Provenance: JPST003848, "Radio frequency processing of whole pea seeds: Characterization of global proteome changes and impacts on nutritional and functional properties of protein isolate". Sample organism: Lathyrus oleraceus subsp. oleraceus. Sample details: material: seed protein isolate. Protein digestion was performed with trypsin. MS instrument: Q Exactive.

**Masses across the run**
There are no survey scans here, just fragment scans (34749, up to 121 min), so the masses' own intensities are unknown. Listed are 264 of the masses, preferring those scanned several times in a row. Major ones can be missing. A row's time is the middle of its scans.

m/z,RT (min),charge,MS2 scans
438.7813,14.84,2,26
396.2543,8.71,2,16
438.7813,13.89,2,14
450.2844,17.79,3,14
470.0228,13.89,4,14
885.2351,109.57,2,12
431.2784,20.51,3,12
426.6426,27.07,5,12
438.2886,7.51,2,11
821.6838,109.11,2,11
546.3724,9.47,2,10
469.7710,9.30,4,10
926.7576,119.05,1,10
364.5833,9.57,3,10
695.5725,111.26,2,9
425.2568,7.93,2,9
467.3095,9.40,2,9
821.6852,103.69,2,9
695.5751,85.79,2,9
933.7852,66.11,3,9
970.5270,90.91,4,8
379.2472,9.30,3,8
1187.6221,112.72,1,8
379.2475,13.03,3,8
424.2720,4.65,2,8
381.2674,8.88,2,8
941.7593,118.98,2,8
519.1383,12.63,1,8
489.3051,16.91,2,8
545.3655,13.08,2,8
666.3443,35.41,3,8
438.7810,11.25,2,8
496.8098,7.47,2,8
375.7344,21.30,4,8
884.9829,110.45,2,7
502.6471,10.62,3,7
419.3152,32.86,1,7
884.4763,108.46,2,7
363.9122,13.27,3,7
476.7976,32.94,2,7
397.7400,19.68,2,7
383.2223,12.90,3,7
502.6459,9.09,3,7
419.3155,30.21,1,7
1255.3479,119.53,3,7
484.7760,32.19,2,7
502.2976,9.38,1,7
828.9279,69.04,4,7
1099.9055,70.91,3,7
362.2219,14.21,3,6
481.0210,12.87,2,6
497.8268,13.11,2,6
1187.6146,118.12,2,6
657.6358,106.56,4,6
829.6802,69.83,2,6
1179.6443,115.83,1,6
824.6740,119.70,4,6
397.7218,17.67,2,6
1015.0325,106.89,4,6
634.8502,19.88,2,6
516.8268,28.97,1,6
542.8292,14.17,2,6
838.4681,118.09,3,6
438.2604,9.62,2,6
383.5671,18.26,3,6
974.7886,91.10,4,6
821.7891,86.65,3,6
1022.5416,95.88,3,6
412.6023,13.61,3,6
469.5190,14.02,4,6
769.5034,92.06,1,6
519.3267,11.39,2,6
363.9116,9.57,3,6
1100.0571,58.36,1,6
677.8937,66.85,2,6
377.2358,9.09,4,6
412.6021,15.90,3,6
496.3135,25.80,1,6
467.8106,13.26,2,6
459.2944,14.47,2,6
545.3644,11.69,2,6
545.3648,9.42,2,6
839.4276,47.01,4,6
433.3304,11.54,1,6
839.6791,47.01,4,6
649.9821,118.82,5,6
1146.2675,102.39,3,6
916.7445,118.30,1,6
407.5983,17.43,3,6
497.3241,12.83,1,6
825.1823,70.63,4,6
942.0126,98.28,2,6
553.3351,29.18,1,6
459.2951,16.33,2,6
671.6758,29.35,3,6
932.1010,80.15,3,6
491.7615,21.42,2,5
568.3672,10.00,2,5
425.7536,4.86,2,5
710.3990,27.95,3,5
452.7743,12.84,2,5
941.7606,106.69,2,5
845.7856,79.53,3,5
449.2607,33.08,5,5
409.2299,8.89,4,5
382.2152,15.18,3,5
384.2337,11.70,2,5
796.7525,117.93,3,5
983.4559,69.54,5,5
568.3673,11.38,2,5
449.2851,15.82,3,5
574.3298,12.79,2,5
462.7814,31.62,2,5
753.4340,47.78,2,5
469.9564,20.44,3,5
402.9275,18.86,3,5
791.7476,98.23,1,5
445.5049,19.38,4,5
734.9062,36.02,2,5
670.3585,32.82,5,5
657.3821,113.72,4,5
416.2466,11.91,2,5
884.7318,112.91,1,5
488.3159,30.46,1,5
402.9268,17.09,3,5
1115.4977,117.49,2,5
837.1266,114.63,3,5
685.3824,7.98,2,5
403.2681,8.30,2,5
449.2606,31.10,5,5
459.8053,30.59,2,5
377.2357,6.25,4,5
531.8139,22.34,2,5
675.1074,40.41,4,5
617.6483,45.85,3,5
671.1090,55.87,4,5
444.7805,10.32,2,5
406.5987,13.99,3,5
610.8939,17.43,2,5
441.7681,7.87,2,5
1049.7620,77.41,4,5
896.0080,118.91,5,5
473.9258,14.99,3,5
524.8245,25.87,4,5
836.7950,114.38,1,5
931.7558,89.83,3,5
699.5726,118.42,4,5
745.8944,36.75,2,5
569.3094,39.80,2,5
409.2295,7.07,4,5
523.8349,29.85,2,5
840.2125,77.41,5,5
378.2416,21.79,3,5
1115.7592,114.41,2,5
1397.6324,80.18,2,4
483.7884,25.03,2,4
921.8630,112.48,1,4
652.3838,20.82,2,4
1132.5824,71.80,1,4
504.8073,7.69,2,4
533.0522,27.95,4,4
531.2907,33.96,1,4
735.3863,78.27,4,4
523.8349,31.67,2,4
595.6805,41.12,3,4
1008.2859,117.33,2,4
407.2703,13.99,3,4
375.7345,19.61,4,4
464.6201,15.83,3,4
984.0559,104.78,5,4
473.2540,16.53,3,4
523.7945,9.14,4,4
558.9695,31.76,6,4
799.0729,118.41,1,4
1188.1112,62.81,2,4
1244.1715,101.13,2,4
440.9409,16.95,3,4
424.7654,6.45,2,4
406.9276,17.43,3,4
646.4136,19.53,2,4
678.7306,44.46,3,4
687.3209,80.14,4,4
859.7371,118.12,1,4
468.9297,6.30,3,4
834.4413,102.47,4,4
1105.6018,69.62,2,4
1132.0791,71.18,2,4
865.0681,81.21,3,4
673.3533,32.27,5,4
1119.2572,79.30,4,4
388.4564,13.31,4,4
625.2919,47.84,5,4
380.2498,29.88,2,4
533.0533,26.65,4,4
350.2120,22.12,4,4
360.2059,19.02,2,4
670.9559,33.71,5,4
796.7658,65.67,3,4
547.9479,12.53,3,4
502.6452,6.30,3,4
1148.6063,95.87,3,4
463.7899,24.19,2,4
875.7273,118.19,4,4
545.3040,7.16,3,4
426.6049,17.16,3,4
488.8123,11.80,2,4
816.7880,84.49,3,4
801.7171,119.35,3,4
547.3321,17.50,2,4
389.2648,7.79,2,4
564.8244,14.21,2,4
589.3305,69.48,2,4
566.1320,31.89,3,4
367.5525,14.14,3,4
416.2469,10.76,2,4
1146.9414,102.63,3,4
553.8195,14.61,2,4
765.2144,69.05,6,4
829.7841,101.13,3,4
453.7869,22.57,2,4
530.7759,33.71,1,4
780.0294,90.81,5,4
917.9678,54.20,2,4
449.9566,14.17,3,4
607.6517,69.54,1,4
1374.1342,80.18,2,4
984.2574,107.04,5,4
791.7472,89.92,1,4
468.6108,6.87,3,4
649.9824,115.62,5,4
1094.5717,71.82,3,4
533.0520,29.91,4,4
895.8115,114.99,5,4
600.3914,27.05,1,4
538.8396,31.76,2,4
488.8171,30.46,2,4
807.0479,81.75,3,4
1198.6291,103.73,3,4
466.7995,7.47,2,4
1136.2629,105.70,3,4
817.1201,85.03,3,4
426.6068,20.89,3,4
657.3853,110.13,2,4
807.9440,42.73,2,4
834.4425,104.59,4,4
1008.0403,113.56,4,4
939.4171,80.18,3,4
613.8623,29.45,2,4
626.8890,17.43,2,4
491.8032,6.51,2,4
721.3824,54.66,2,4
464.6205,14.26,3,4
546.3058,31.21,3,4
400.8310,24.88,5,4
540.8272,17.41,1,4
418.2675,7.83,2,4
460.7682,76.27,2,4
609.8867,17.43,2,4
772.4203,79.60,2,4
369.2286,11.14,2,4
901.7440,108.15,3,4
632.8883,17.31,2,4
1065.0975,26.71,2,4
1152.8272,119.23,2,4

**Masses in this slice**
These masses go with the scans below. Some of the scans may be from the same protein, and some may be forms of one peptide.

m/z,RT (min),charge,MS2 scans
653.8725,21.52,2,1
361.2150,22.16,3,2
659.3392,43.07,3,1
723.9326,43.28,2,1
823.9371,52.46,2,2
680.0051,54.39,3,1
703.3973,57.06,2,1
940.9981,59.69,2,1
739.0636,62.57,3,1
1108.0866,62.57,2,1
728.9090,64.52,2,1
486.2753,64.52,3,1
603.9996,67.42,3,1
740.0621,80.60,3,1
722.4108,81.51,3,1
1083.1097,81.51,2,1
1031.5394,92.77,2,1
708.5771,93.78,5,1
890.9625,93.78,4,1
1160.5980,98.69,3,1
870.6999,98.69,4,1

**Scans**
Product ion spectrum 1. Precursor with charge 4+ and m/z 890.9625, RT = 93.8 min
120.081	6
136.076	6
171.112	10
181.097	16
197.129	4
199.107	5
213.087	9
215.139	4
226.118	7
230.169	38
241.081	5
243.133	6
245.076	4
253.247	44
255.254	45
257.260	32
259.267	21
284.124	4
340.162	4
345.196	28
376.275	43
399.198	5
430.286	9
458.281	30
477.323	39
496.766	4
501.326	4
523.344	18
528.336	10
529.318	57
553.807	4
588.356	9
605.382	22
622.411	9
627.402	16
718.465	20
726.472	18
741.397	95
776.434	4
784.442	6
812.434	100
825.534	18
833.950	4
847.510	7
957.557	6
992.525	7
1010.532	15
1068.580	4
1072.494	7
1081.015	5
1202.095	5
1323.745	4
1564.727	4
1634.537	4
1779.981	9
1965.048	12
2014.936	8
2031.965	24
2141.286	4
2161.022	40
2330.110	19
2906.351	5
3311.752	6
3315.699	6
Assignment: [+229.1629]-DIAPDAPTLEETNANLDEVAALAQELQTK[+229.1629] plus a sodium ion in place of a proton (+21.982 Da), site not determined - 0.90
Labelled peaks: 376.275: y1+, 477.323: y2+, 605.382: y3+, 718.465: y4+, 847.510: y5+, 833.950: y13++, 1965.048: y16+, 345.196: b1+, 458.281: b2+, 529.318: b3+, 741.397: b5+, 812.434: b6+, 1010.532: b8+, 2031.965: b17+, 2161.022: b18+, 588.356: y3-NH3+, 957.557: y6-H2O+, 992.525: b8-H2O+, 2014.936: b17-NH3+, 430.286: a2+, 501.326: a3+, 784.442: a6+, 171.112: internal-VA, 181.097: internal-PT-H2O, 197.129: internal-TL-H2O, 199.107: internal-PT, 213.087: internal-PD, 215.139: internal-TL, 243.133: internal-LE, 284.124: internal-APD, 230.169: tag ion

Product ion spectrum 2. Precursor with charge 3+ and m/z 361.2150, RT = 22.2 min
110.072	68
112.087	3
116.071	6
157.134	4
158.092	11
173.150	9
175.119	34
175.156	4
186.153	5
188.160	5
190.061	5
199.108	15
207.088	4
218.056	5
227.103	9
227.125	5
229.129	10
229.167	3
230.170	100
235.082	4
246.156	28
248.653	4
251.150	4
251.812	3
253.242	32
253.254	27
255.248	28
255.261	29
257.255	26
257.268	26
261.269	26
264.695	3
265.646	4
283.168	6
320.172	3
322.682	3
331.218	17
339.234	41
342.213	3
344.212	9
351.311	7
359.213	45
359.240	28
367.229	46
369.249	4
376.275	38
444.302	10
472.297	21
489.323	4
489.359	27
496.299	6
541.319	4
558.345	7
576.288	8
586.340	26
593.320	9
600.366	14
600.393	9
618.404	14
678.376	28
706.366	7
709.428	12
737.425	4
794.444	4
Assignment: [+229.1629]-ELNHLAR - 0.99
Labelled peaks: 175.119: y1+, 246.156: y2+, 359.240: y3+, 496.299: y4+, 248.653: y4++, 359.213: b1+, 472.297: b2+, 586.340: b3+, 158.092: y1-NH3+, 229.129: y2-NH3+, 342.213: y3-NH3+, 593.320: y5-NH3+, 706.366: b4-NH3+, 331.218: a1+, 444.302: a2+, 558.345: a3+, 541.319: p++, 110.072: H immonium, 112.087: R-NH3 immonium, 230.170: tag ion

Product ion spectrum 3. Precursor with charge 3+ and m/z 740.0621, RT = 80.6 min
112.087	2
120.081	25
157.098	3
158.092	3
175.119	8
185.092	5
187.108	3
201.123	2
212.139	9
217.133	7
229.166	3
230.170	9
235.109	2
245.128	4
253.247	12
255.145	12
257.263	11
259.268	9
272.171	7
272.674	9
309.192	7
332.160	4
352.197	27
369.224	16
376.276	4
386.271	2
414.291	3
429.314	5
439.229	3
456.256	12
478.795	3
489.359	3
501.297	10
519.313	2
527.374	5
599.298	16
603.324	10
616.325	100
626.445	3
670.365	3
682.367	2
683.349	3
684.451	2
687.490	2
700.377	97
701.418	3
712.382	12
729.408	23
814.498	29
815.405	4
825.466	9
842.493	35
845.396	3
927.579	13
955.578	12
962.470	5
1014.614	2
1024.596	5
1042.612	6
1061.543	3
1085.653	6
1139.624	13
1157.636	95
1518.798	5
Assignment: [+229.1629]-RDDLLLSDVFDPFSPPR - 0.99
Labelled peaks: 175.119: y1+, 272.171: y2+, 369.224: y3+, 456.256: y4+, 603.324: y5+, 700.377: y6+, 815.405: y7+, 962.470: y8+, 1061.543: y9+, 386.271: b1+, 501.297: b2+, 616.325: b3+, 729.408: b4+, 842.493: b5+, 955.578: b6+, 1042.612: b7+, 1157.636: b8+, 1518.798: b11+, 158.092: y1-NH3+, 255.145: y2-NH3+, 352.197: y3-NH3+, 439.229: y4-NH3+, 682.367: y6-H2O+, 683.349: y6-NH3+, 599.298: b3-NH3+, 712.382: b4-NH3+, 825.466: b5-NH3+, 1024.596: b7-H2O+, 1139.624: b8-H2O+, 701.418: a4+, 814.498: a5+, 927.579: a6+, 1014.614: a7+, 157.098: internal-SP-CO, 185.092: internal-SP, 201.123: internal-LS, 217.133: internal-PF-CO, 235.109: internal-FS, 245.128: internal-PF, 332.160: internal-PFS, 112.087: R-NH3 immonium, 120.081: F immonium, 230.170: tag ion

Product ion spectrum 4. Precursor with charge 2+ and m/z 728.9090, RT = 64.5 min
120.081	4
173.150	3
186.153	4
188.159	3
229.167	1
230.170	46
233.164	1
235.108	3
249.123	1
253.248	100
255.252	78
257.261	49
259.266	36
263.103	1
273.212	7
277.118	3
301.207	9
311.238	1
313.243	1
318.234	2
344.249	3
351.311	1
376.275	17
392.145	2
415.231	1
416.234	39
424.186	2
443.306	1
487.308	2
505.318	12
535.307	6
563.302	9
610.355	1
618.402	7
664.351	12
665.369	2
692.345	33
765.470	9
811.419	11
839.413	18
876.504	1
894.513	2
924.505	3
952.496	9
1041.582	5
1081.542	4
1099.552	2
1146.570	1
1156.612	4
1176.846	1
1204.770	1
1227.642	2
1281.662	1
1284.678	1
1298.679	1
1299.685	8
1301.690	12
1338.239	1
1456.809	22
Assignment: [+229.1629]-ADFEFLEK[+229.1629] - 0.99
Labelled peaks: 376.275: y1+, 505.318: y2+, 618.402: y3+, 765.470: y4+, 894.513: y5+, 1041.582: y6+, 1156.612: y7+, 301.207: b1+, 416.234: b2+, 563.302: b3+, 692.345: b4+, 839.413: b5+, 952.496: b6+, 1081.542: b7+, 487.308: y2-H2O+, 876.504: y5-H2O+, 273.212: a1+, 535.307: a3+, 664.351: a4+, 811.419: a5+, 924.505: a6+, 1456.809: p+, 392.145: internal-DFE, 424.186: internal-FEF, 120.081: F immonium, 230.170: tag ion

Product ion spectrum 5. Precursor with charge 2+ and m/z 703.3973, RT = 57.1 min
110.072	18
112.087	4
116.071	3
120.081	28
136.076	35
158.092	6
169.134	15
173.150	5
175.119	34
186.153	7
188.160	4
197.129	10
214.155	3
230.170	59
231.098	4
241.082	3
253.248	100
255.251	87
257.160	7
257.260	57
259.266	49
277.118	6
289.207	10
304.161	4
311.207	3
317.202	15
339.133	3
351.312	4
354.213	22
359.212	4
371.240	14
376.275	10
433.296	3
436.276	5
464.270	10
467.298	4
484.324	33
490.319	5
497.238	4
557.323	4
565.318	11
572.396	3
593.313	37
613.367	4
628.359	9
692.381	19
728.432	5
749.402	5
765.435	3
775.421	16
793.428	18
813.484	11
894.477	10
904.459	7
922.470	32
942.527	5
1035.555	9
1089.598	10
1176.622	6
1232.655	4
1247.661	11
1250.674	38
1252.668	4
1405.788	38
Assignment: [+229.1629]-SFEVTELPVR - 0.99
Labelled peaks: 175.119: y1+, 371.240: y3+, 484.324: y4+, 613.367: y5+, 813.484: y7+, 942.527: y8+, 1089.598: y9+, 317.202: b1+, 464.270: b2+, 593.313: b3+, 692.381: b4+, 793.428: b5+, 922.470: b6+, 1035.555: b7+, 158.092: y1-NH3+, 257.160: y2-NH3+, 354.213: y3-NH3+, 467.298: y4-NH3+, 775.421: b5-H2O+, 904.459: b6-H2O+, 289.207: a1+, 436.276: a2+, 565.318: a3+, 765.435: a5+, 894.477: a6+, 1405.788: p+, 112.087: R-NH3 immonium, 120.081: F immonium, 230.170: tag ion

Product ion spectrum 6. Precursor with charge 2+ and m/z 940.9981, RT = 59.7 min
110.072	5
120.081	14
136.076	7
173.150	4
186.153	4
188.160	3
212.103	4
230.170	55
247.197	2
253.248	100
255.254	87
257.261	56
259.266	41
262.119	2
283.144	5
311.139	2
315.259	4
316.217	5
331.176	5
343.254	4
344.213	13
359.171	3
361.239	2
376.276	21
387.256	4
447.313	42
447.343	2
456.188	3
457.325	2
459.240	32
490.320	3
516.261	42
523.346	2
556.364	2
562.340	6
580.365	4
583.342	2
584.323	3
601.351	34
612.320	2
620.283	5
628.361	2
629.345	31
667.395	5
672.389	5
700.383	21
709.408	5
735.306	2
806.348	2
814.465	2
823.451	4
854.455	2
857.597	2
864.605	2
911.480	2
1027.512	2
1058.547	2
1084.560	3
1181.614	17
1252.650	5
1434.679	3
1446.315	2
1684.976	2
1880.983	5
Assignment: [+229.1629]-NDGIAPGGFNFDAK[+229.1629] - 0.99
Labelled peaks: 376.276: y1+, 447.313: y2+, 562.340: y3+, 709.408: y4+, 823.451: y5+, 1084.560: y8+, 1181.614: y9+, 1252.650: y10+, 344.213: b1+, 459.240: b2+, 516.261: b3+, 629.345: b4+, 700.383: b5+, 854.455: b7+, 911.480: b8+, 1058.547: b9+, 1434.679: b12+, 612.320: b4-NH3+, 316.217: a1+, 601.351: a4+, 672.389: a5+, 1880.983: p+, 212.103: internal-PGG, 262.119: internal-GGF, 359.171: internal-PGGF, 620.283: internal-PGGFNF, 120.081: F immonium, 230.170: tag ion

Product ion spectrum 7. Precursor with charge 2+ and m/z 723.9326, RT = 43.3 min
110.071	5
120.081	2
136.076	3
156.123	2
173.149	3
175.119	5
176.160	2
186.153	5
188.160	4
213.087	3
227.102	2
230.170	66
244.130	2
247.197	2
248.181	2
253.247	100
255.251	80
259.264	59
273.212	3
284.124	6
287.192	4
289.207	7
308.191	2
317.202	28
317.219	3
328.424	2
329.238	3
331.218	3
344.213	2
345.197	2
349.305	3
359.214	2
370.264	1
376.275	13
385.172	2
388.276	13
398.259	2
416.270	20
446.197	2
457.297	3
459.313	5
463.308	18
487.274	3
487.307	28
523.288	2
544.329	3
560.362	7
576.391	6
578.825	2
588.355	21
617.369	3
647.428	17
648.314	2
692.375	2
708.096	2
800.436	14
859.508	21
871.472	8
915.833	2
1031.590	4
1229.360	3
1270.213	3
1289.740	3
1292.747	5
Assignment: [+229.1629]-SVATPDAISK[+229.1629] - 0.99
Labelled peaks: 376.275: y1+, 463.308: y2+, 576.391: y3+, 647.428: y4+, 859.508: y6+, 1031.590: y8+, 317.202: b1+, 416.270: b2+, 487.307: b3+, 588.355: b4+, 800.436: b6+, 871.472: b7+, 398.259: b2-H2O+, 289.207: a1+, 388.276: a2+, 459.313: a3+, 560.362: a4+, 284.124: internal-PDA, 385.172: internal-ATPD, 230.170: tag ion

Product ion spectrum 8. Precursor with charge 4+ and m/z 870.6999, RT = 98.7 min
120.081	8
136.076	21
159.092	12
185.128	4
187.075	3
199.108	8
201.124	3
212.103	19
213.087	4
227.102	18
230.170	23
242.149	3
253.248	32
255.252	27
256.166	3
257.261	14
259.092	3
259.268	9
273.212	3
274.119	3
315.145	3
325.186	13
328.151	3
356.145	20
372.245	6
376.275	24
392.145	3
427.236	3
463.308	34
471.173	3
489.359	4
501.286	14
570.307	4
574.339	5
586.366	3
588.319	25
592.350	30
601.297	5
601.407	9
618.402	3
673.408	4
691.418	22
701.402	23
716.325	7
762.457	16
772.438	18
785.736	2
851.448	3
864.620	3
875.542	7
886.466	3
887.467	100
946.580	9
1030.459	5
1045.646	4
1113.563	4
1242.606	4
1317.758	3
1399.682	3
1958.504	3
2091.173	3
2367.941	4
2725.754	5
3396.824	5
Assignment: [+229.1629]-AAESLADPEEYPNLFEDWQVALAVESK[+229.1629] - 0.99
Labelled peaks: 376.275: y1+, 463.308: y2+, 592.350: y3+, 691.418: y4+, 762.457: y5+, 875.542: y6+, 946.580: y7+, 1045.646: y8+, 372.245: b2+, 501.286: b3+, 588.319: b4+, 701.402: b5+, 772.438: b6+, 887.467: b7+, 1113.563: b9+, 1242.606: b10+, 574.339: y3-H2O+, 673.408: y4-H2O+, 570.307: b4-H2O+, 273.212: a1+, 185.128: internal-LA, 199.108: internal-PE-CO, 201.124: internal-SL, 212.103: internal-PN, 213.087: internal-DP, 227.102: internal-PE, 256.166: internal-ALA, 259.092: internal-EE, 315.145: internal-WQ, 325.186: internal-PNL, 356.145: internal-PEE, 392.145: internal-FED, 471.173: internal-DPEE, 601.297: internal-PNLFE, 716.325: internal-PNLFED, 120.081: F immonium, 136.076: Y immonium, 159.092: W immonium, 230.170: tag ion

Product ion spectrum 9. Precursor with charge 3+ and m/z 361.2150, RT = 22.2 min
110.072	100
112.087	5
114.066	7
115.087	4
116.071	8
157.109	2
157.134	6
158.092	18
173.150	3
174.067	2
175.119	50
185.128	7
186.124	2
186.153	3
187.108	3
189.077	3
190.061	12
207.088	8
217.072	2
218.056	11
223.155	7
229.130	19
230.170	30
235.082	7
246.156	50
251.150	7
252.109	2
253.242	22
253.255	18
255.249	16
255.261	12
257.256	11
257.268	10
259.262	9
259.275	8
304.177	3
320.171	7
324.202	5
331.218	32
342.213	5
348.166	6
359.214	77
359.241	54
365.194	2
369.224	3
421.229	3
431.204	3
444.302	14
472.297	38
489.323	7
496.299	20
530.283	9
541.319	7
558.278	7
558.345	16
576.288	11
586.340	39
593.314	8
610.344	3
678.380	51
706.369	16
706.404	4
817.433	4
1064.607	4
The same precursor as scan 2 and at about the same time. Shared peaks include that scan's b1+, b2+, b3+, y1+, y2+, y3+ and y4+.
Assignment: [+229.1629]-ELNHLAR - 0.99
Labelled peaks: 175.119: y1+, 246.156: y2+, 359.241: y3+, 496.299: y4+, 610.344: y5+, 359.214: b1+, 472.297: b2+, 586.340: b3+, 157.109: y1-H2O+, 158.092: y1-NH3+, 229.130: y2-NH3+, 342.213: y3-NH3+, 593.314: y5-NH3+, 706.404: y6-NH3+, 706.369: b4-NH3+, 331.218: a1+, 444.302: a2+, 558.345: a3+, 541.319: p++, 157.134: internal-LA-CO, 185.128: internal-LA, 223.155: internal-HL-CO, 251.150: internal-HL, 252.109: internal-NH, 365.194: internal-LNH, 110.072: H immonium, 112.087: R-NH3 immonium, 230.170: tag ion

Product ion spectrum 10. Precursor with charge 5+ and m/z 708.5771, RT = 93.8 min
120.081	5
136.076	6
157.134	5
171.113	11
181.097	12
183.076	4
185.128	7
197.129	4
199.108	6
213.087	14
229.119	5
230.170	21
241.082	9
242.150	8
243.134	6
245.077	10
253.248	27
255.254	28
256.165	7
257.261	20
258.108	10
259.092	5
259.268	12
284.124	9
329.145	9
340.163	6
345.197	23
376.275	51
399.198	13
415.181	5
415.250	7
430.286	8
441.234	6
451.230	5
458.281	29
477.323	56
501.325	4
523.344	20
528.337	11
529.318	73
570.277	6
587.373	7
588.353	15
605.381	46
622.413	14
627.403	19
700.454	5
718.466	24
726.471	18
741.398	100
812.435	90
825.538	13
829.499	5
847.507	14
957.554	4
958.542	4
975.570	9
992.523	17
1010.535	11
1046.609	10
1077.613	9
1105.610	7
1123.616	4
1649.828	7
Against scan 1, the neutral mass is about 21.97 Da lighter. Recurring here: scan 1's b5+, b6+, b8+, y1+, y2+, y3+, y4+ and y5+.
Assignment: [+229.1629]-DIAPDAPTLEETNANLDEVAALAQELQTK[+229.1629] - 0.99
Labelled peaks: 376.275: y1+, 477.323: y2+, 605.381: y3+, 718.466: y4+, 847.507: y5+, 975.570: y6+, 1046.609: y7+, 345.197: b1+, 458.281: b2+, 529.318: b3+, 741.398: b5+, 812.435: b6+, 1010.535: b8+, 1123.616: b9+, 587.373: y3-H2O+, 588.353: y3-NH3+, 700.454: y4-H2O+, 829.499: y5-H2O+, 415.250: y5-H2O++, 957.554: y6-H2O+, 958.542: y6-NH3+, 992.523: b8-H2O+, 1105.610: b9-H2O+, 1649.828: b14-H2O+, 430.286: a2+, 501.325: a3+, 157.134: internal-IA-CO, 171.113: internal-VA, 181.097: internal-PT-H2O, 185.128: internal-IA, 199.108: internal-PT, 213.087: internal-PD, 229.119: internal-LD, 241.082: internal-EE-H2O, 242.150: internal-LQ, 243.134: internal-LE, 245.077: internal-DE, 256.165: internal-AAL, 258.108: internal-QE, 259.092: internal-EE, 284.124: internal-APD, 329.145: internal-AQE, 415.181: internal-DEVA, 441.234: internal-PTLE, 570.277: internal-PTLEE, 230.170: tag ion
Apparently also in the isolation window: [+229.1629]-GQLVVVPQNFVVAEQAGEEEGLEYVVFK[+229.1629], 5+, precursor 707.99. Ions: 523.344: y2+, 528.337: b3+, 622.413: y3+, 627.403: b4+, 726.471: b5+, 825.538: b6+

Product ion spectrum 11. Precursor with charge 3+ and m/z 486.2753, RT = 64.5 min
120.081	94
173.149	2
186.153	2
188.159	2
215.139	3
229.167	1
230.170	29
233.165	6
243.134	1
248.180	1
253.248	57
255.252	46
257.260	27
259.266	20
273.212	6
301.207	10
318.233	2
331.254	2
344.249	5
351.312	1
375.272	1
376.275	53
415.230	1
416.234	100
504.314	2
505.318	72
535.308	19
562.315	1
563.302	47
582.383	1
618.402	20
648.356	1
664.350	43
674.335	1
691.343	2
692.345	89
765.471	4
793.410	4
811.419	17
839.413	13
The same neutral mass as scan 4, at another charge and at about the same time. Shared peaks include that scan's b2+, b3+, b4+, b5+, y1+, y2+, y3+ and y4+.
Assignment: [+229.1629]-ADFEFLEK[+229.1629] - 0.99
Labelled peaks: 376.275: y1+, 505.318: y2+, 618.402: y3+, 765.471: y4+, 301.207: b1+, 416.234: b2+, 563.302: b3+, 692.345: b4+, 839.413: b5+, 674.335: b4-H2O+, 273.212: a1+, 535.308: a3+, 664.350: a4+, 811.419: a5+, 215.139: internal-LE-CO, 243.134: internal-LE, 120.081: F immonium, 230.170: tag ion

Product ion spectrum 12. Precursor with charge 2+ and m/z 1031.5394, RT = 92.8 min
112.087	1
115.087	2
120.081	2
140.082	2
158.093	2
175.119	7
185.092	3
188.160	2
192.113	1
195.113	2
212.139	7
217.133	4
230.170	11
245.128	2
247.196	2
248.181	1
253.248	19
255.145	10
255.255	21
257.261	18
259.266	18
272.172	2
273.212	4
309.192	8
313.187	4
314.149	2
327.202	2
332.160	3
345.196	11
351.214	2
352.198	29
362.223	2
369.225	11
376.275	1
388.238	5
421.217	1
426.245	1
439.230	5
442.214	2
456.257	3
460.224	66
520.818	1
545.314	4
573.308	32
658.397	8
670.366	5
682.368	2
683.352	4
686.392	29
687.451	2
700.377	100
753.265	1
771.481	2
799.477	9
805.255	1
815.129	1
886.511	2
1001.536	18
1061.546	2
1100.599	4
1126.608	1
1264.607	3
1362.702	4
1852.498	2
Against scan 3, the neutral mass is about 156.10 Da lighter. Recurring here: that scan's y1+, y2+, y3+, y4+, y6+ and y9+. Shifted by that mass: scan 3's b2+ to 345.196 (b1+ here), b3+ to 460.224 (b2+ here), b4+ to 573.308 (b3+ here), b5+ to 686.392 (b4+ here), b6+ to 799.477 (b5+ here).
Assignment: [+229.1629]-DDLLLSDVFDPFSPPR - 0.99
Labelled peaks: 175.119: y1+, 272.172: y2+, 369.225: y3+, 456.257: y4+, 700.377: y6+, 1061.546: y9+, 345.196: b1+, 460.224: b2+, 573.308: b3+, 686.392: b4+, 799.477: b5+, 886.511: b6+, 1001.536: b7+, 1100.599: b8+, 1362.702: b10+, 158.093: y1-NH3+, 255.145: y2-NH3+, 351.214: y3-H2O+, 352.198: y3-NH3+, 439.230: y4-NH3+, 682.368: y6-H2O+, 683.352: y6-NH3+, 442.214: b2-H2O+, 545.314: a3+, 658.397: a4+, 771.481: a5+, 185.092: internal-SP, 195.113: internal-PP, 217.133: internal-PF-CO, 245.128: internal-PF, 314.149: internal-PFS-H2O, 332.160: internal-PFS, 112.087: R-NH3 immonium, 120.081: F immonium, 230.170: tag ion

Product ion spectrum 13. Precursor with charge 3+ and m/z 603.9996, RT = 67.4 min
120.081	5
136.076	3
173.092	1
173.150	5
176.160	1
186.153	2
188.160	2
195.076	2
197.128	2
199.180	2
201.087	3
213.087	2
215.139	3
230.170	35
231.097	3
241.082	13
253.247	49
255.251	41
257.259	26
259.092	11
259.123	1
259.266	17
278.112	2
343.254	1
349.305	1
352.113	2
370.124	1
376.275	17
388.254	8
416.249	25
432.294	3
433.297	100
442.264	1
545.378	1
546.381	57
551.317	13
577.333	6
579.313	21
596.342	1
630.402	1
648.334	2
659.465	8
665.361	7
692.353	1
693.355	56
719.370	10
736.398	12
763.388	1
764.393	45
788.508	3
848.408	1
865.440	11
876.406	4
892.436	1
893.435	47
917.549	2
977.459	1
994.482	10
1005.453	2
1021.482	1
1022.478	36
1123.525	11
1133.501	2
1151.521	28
Assignment: [+229.1629]-WYNAEEEILGK[+229.1629] - 0.99
Labelled peaks: 376.275: y1+, 433.297: y2+, 546.381: y3+, 659.465: y4+, 788.508: y5+, 917.549: y6+, 416.249: b1+, 579.313: b2+, 693.355: b3+, 764.393: b4+, 893.435: b5+, 1022.478: b6+, 1151.521: b7+, 876.406: b5-NH3+, 1005.453: b6-NH3+, 1133.501: b7-H2O+, 388.254: a1+, 551.317: a2+, 665.361: a3+, 736.398: a4+, 865.440: a5+, 994.482: a6+, 1123.525: a7+, 173.092: internal-AE-CO, 201.087: internal-AE, 231.097: internal-EE-CO, 241.082: internal-EE-H2O, 259.092: internal-EE, 278.112: internal-YN, 136.076: Y immonium, 230.170: tag ion

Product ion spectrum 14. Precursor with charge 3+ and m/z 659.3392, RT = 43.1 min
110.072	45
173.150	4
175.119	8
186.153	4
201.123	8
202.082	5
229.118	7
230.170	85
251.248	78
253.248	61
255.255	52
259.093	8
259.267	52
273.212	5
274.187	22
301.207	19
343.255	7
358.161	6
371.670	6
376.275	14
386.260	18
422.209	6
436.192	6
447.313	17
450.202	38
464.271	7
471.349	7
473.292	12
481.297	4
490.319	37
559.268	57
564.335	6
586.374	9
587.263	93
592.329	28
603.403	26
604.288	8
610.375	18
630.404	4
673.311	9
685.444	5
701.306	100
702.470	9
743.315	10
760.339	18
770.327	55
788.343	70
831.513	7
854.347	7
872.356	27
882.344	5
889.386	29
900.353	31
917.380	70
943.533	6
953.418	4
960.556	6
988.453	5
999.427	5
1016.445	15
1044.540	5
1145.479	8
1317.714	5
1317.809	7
Assignment: [+229.1629]-AC[+45.9877]HNSEVEEVIK[+229.1629]N - 0.90
Labelled peaks: 490.319: y2+, 603.403: y3+, 702.470: y4+, 831.513: y5+, 960.556: y6+, 301.207: b1+, 450.202: b2+, 587.263: b3+, 701.306: b4+, 788.343: b5+, 917.380: b6+, 1016.445: b7+, 473.292: y2-NH3+, 586.374: y3-NH3+, 685.444: y4-NH3+, 943.533: y6-NH3+, 770.327: b5-H2O+, 900.353: b6-NH3+, 999.427: b7-NH3+, 273.212: a1+, 422.209: a2+, 559.268: a3+, 673.311: a4+, 760.339: a5+, 889.386: a6+, 988.453: a7+, 201.123: internal-EV-CO, 202.082: internal-NS, 229.118: internal-EV, 259.093: internal-EE, 358.161: internal-EVE, 471.349: internal-IK[+229.1629], 110.072: H immonium, 230.170: tag ion

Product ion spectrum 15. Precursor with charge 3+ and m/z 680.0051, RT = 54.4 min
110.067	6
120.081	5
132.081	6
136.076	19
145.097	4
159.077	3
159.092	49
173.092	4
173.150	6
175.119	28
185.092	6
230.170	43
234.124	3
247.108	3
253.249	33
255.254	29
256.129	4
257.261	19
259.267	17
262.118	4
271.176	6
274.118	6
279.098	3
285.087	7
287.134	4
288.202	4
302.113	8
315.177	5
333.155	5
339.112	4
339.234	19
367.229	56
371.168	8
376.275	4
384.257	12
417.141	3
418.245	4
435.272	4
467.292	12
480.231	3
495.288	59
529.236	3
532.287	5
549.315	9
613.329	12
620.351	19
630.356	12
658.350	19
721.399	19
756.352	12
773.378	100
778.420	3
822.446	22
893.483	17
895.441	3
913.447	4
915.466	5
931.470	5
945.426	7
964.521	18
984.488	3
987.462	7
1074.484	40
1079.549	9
Assignment: [+229.1629]-HQYDWDAATTANFLR - 0.99
Labelled peaks: 175.119: y1+, 288.202: y2+, 435.272: y3+, 549.315: y4+, 620.351: y5+, 721.399: y6+, 822.446: y7+, 893.483: y8+, 964.521: y9+, 1079.549: y10+, 367.229: b1+, 495.288: b2+, 658.350: b3+, 773.378: b4+, 480.231: b5++, 1074.484: b6+, 271.176: y2-NH3+, 418.245: y3-NH3+, 532.287: y4-NH3+, 756.352: b4-NH3+, 529.236: b6-NH3++, 339.234: a1+, 467.292: a2+, 630.356: a3+, 145.097: internal-AT-CO, 173.092: internal-AT, 234.124: internal-NF-CO, 262.118: internal-NF, 274.118: internal-DW-CO, 279.098: internal-YD, 287.134: internal-TAN, 302.113: internal-DW, 333.155: internal-ANF, 417.141: internal-DWD, 120.081: F immonium, 136.076: Y immonium, 159.092: W immonium, 230.170: tag ion

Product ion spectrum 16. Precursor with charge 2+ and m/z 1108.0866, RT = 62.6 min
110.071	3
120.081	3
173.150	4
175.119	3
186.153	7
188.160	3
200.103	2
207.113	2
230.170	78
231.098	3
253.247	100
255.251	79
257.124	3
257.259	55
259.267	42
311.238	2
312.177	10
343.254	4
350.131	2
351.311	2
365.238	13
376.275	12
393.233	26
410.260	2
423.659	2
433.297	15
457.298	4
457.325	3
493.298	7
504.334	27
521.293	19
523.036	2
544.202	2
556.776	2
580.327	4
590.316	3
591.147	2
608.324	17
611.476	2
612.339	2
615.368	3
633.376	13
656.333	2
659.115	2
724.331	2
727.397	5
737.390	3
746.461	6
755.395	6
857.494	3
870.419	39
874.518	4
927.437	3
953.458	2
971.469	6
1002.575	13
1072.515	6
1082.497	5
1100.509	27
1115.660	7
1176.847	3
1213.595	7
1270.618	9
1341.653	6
Assignment: [+229.1629]-YQSFDTEIGAQIEAGK[+229.1629] - 0.99
Labelled peaks: 376.275: y1+, 433.297: y2+, 504.334: y3+, 633.376: y4+, 746.461: y5+, 874.518: y6+, 1002.575: y8+, 1115.660: y9+, 393.233: b1+, 521.293: b2+, 608.324: b3+, 755.395: b4+, 870.419: b5+, 971.469: b6+, 1100.509: b7+, 1213.595: b8+, 1270.618: b9+, 1341.653: b10+, 615.368: y4-H2O+, 857.494: y6-NH3+, 590.316: b3-H2O+, 953.458: b6-H2O+, 1082.497: b7-H2O+, 365.238: a1+, 493.298: a2+, 580.327: a3+, 727.397: a4+, 1072.515: a7+, 200.103: internal-AQ, 231.098: internal-TE, 257.124: internal-GAQ, 350.131: internal-SFD, 120.081: F immonium, 230.170: tag ion

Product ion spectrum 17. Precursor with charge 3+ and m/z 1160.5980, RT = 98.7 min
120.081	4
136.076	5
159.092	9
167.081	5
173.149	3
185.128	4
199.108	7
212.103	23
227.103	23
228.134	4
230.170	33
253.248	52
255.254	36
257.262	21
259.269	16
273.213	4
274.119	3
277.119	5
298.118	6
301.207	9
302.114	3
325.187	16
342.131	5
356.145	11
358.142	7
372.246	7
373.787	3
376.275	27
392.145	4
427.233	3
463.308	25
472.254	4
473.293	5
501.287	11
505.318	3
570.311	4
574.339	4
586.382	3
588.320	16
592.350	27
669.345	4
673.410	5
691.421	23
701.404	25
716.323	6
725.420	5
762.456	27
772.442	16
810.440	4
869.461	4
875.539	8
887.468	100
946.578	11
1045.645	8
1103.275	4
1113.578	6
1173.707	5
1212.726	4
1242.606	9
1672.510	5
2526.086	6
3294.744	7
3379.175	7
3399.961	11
Same neutral mass as scan 8, at another charge and at about the same time. The peaks in common include scan 8's y1+, y2+, y3+, y4+, y5+, y6+, y7+ and y8+.
Assignment: [+229.1629]-AAESLADPEEYPNLFEDWQVALAVESK[+229.1629] - 0.99
Labelled peaks: 376.275: y1+, 463.308: y2+, 592.350: y3+, 691.421: y4+, 762.456: y5+, 875.539: y6+, 946.578: y7+, 1045.645: y8+, 1173.707: y9+, 301.207: b1+, 372.246: b2+, 501.287: b3+, 588.320: b4+, 701.404: b5+, 772.442: b6+, 887.468: b7+, 1242.606: b10+, 574.339: y3-H2O+, 673.410: y4-H2O+, 570.311: b4-H2O+, 869.461: b7-H2O+, 273.213: a1+, 473.293: a3+, 185.128: internal-LA, 199.108: internal-PE-CO, 212.103: internal-PN, 227.103: internal-PE, 228.134: internal-NL, 274.119: internal-DW-CO, 277.119: internal-FE, 302.114: internal-DW, 325.187: internal-PNL, 342.131: internal-DPE, 356.145: internal-PEE, 392.145: internal-FED, 472.254: internal-PNLF, 716.323: internal-PNLFED, 120.081: F immonium, 136.076: Y immonium, 159.092: W immonium, 230.170: tag ion

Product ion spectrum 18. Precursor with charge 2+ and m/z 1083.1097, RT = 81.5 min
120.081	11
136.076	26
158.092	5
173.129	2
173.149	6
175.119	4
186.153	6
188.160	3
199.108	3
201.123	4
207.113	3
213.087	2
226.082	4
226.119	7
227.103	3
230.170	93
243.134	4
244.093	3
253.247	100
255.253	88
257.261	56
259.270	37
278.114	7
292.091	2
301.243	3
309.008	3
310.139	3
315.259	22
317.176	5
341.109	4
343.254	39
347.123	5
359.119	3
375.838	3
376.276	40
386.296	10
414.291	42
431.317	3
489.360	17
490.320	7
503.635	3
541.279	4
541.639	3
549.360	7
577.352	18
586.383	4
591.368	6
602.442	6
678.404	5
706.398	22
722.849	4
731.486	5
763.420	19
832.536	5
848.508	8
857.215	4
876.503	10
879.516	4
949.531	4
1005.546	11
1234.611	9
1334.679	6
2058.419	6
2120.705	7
Assignment: [+229.1629]-LAYEGLENDVTEILK[+229.1629] - 0.99
Labelled peaks: 376.276: y1+, 489.360: y2+, 602.442: y3+, 731.486: y4+, 832.536: y5+, 343.254: b1+, 414.291: b2+, 577.352: b3+, 706.398: b4+, 763.420: b5+, 876.503: b6+, 1005.546: b7+, 1234.611: b9+, 315.259: a1+, 386.296: a2+, 549.360: a3+, 678.404: a4+, 848.508: a6+, 341.109: internal-END-H2O, 359.119: internal-END, 136.076: Y immonium, 230.170: tag ion

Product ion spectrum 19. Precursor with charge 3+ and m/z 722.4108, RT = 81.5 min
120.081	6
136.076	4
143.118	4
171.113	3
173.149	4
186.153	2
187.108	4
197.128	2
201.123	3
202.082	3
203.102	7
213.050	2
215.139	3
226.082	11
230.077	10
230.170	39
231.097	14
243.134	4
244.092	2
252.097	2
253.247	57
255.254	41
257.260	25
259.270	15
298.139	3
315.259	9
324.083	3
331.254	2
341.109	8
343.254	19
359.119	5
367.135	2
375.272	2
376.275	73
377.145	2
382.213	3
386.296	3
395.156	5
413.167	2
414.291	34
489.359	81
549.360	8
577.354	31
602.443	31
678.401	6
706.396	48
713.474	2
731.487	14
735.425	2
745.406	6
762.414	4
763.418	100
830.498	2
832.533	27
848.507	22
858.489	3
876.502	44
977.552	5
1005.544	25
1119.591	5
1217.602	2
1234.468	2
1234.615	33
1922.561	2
Same neutral mass as scan 18, in a different charge state and at about the same time. Shared peaks include scan 18's b6+, b7+, b9+, y1+, y2+, y3+, y4+ and y5+.
Assignment: [+229.1629]-LAYEGLENDVTEILK[+229.1629] - 0.99
Labelled peaks: 376.275: y1+, 489.359: y2+, 602.443: y3+, 731.487: y4+, 832.533: y5+, 343.254: b1+, 414.291: b2+, 577.354: b3+, 706.396: b4+, 763.418: b5+, 876.502: b6+, 1005.544: b7+, 1119.591: b8+, 1234.615: b9+, 713.474: y4-H2O+, 745.406: b5-H2O+, 858.489: b6-H2O+, 315.259: a1+, 386.296: a2+, 549.360: a3+, 678.401: a4+, 735.425: a5+, 848.507: a6+, 977.552: a7+, 143.118: internal-GL-CO, 171.113: internal-GL, 201.123: internal-VT, 202.082: internal-ND-CO, 203.102: internal-TE-CO, 215.139: internal-LE-CO, 226.082: internal-EN-H2O, 230.077: internal-ND, 231.097: internal-TE, 243.134: internal-LE, 244.092: internal-EN, 341.109: internal-END-H2O, 359.119: internal-END, 136.076: Y immonium, 230.170: tag ion

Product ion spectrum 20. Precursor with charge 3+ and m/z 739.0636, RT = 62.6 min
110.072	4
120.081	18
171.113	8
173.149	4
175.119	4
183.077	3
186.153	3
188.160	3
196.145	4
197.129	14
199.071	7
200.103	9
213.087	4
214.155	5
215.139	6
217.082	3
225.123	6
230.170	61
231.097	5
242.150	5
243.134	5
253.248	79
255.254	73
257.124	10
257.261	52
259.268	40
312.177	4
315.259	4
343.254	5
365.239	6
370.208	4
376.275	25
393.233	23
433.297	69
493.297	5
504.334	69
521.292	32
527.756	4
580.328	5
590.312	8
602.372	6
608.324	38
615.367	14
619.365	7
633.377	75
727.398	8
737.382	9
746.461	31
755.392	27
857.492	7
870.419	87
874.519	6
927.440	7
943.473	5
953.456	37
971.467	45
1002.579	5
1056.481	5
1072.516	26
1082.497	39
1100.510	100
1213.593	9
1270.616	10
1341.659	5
The same neutral mass as scan 16, in a different charge state and at about the same time. Shared peaks include that scan's b10+, y1+, y2+, y3+, y4+, y5+, y6+ and y8+.
Assignment: [+229.1629]-YQSFDTEIGAQIEAGK[+229.1629] - 0.99
Labelled peaks: 376.275: y1+, 433.297: y2+, 504.334: y3+, 633.377: y4+, 746.461: y5+, 874.519: y6+, 1002.579: y8+, 393.233: b1+, 521.292: b2+, 608.324: b3+, 755.392: b4+, 870.419: b5+, 971.467: b6+, 1100.510: b7+, 1213.593: b8+, 1270.616: b9+, 1341.659: b10+, 615.367: y4-H2O+, 857.492: y6-NH3+, 590.312: b3-H2O+, 737.382: b4-H2O+, 953.456: b6-H2O+, 1082.497: b7-H2O+, 365.239: a1+, 493.297: a2+, 580.328: a3+, 727.398: a4+, 943.473: a6+, 1072.516: a7+, 171.113: internal-IG, 199.071: internal-DT-H2O, 200.103: internal-AQ, 213.087: internal-TE-H2O, 214.155: internal-QI-CO, 215.139: internal-EI-CO, 217.082: internal-DT, 225.123: internal-EI-H2O, 231.097: internal-TE, 242.150: internal-QI, 243.134: internal-EI, 257.124: internal-GAQ, 370.208: internal-IGAQ, 120.081: F immonium, 230.170: tag ion

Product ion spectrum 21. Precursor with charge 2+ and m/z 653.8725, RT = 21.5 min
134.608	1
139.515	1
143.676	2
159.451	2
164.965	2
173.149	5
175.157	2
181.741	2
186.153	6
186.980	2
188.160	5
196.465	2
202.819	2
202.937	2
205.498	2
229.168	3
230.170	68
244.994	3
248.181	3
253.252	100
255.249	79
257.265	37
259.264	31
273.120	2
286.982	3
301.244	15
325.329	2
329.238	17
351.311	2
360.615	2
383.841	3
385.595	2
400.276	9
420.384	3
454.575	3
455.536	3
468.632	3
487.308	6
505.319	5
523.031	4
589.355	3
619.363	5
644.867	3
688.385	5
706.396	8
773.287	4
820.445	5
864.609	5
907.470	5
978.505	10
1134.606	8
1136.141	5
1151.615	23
Assignment: [+229.1629]-VASNSNK[+229.1629]E - 0.99
Labelled peaks: 505.319: y2+, 619.363: y3+, 706.396: y4+, 820.445: y5+, 907.470: y6+, 978.505: y7+, 329.238: b1+, 400.276: b2+, 487.308: b3+, 688.385: b5+, 301.244: a1+, 644.867: p-H2O++, 230.170: tag ion

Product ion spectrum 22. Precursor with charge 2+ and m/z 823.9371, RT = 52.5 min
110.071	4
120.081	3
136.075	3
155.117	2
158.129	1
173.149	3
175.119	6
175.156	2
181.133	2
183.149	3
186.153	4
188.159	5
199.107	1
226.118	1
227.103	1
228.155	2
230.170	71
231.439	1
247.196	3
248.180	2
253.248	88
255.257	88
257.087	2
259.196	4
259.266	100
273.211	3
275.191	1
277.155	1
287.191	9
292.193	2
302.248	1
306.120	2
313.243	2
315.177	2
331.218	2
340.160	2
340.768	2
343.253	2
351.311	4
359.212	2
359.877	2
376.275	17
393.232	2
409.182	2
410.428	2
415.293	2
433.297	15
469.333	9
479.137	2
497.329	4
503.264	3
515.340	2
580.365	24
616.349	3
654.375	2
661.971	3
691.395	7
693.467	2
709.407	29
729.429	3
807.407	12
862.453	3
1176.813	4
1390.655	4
Assignment: none found

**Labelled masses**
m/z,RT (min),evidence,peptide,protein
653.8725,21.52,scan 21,[+229.1629]-VASNSNK[+229.1629]E,Soyasaponin III rhamnosyltransferase (A0A9D5H1C9)
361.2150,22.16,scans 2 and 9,[+229.1629]-ELNHLAR,Xylose isomerase (A0A9D4XA28)
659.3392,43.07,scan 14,[+229.1629]-AC[+45.9877]HNSEVEEVIK[+229.1629]N,TI572 (or a close relative)
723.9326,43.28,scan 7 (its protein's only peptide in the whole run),[+229.1629]-SVATPDAISK[+229.1629],beta-glucosidase (A0A9D5AD22) (rests on one peptide)
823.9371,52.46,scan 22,unknown,-
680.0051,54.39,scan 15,[+229.1629]-HQYDWDAATTANFLR,Xylose isomerase (A0A9D4XA28)
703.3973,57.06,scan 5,[+229.1629]-SFEVTELPVR,Coatomer subunit beta' (A0A9D4X3B1)
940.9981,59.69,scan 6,[+229.1629]-NDGIAPGGFNFDAK[+229.1629],Xylose isomerase (A0A9D4XA28)
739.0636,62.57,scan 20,[+229.1629]-YQSFDTEIGAQIEAGK[+229.1629],Xylose isomerase (A0A9D4XA28)
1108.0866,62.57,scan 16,[+229.1629]-YQSFDTEIGAQIEAGK[+229.1629],Xylose isomerase (A0A9D4XA28)
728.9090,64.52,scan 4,[+229.1629]-ADFEFLEK[+229.1629],Xylose isomerase (A0A9D4XA28)
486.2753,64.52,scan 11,[+229.1629]-ADFEFLEK[+229.1629],Xylose isomerase (A0A9D4XA28)
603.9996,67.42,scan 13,[+229.1629]-WYNAEEEILGK[+229.1629],Xylose isomerase (A0A9D4XA28)
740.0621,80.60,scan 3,[+229.1629]-RDDLLLSDVFDPFSPPR,HSP22
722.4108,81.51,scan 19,[+229.1629]-LAYEGLENDVTEILK[+229.1629],Soyasaponin III rhamnosyltransferase (A0A9D5H1C9)
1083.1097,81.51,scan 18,[+229.1629]-LAYEGLENDVTEILK[+229.1629],Soyasaponin III rhamnosyltransferase (A0A9D5H1C9)
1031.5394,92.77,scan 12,[+229.1629]-DDLLLSDVFDPFSPPR,HSP22
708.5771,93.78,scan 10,[+229.1629]-DIAPDAPTLEETNANLDEVAALAQELQTK[+229.1629],Xylose isomerase (A0A9D4XA28)
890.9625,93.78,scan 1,"[+229.1629]-DIAPDAPTLEETNANLDEVAALAQELQTK[+229.1629] and a sodium ion in place of a proton (+21.982 Da), position not fixed by the fragments",Xylose isomerase (A0A9D4XA28)
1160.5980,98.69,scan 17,[+229.1629]-AAESLADPEEYPNLFEDWQVALAVESK[+229.1629],Coatomer subunit beta' (A0A9D4X3B1)
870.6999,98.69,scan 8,[+229.1629]-AAESLADPEEYPNLFEDWQVALAVESK[+229.1629],Coatomer subunit beta' (A0A9D4X3B1)

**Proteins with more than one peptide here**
- Scans 1, 2, 4, 6, 9, 10, 11, 13, 15, 16 and 20: 7 peptides of Xylose isomerase (KIW84_040385, A0A9D4XA28). These scans cover residues 69-79, 147-175, 248-254, 284-298, 371-384 and 430-453 of its 479 residues.
- Scans 3 and 12: 2 peptides of Heat shock 22 kDa protein, mitochondrial (HSP22, P46254). These scans cover residues 61-77 of its 202 residues.
- Scans 5, 8 and 17: 2 peptides of Coatomer subunit beta' (KIW84_058236, A0A9D4X3B1). These scans cover residues 133-142 and 866-892 of its 1001 residues.
- Scans 18, 19 and 21: 2 peptides of Soyasaponin III rhamnosyltransferase (KIW84_015765, A0A9D5H1C9). These scans cover residues 107-121 and 474-481 of its 481 residues.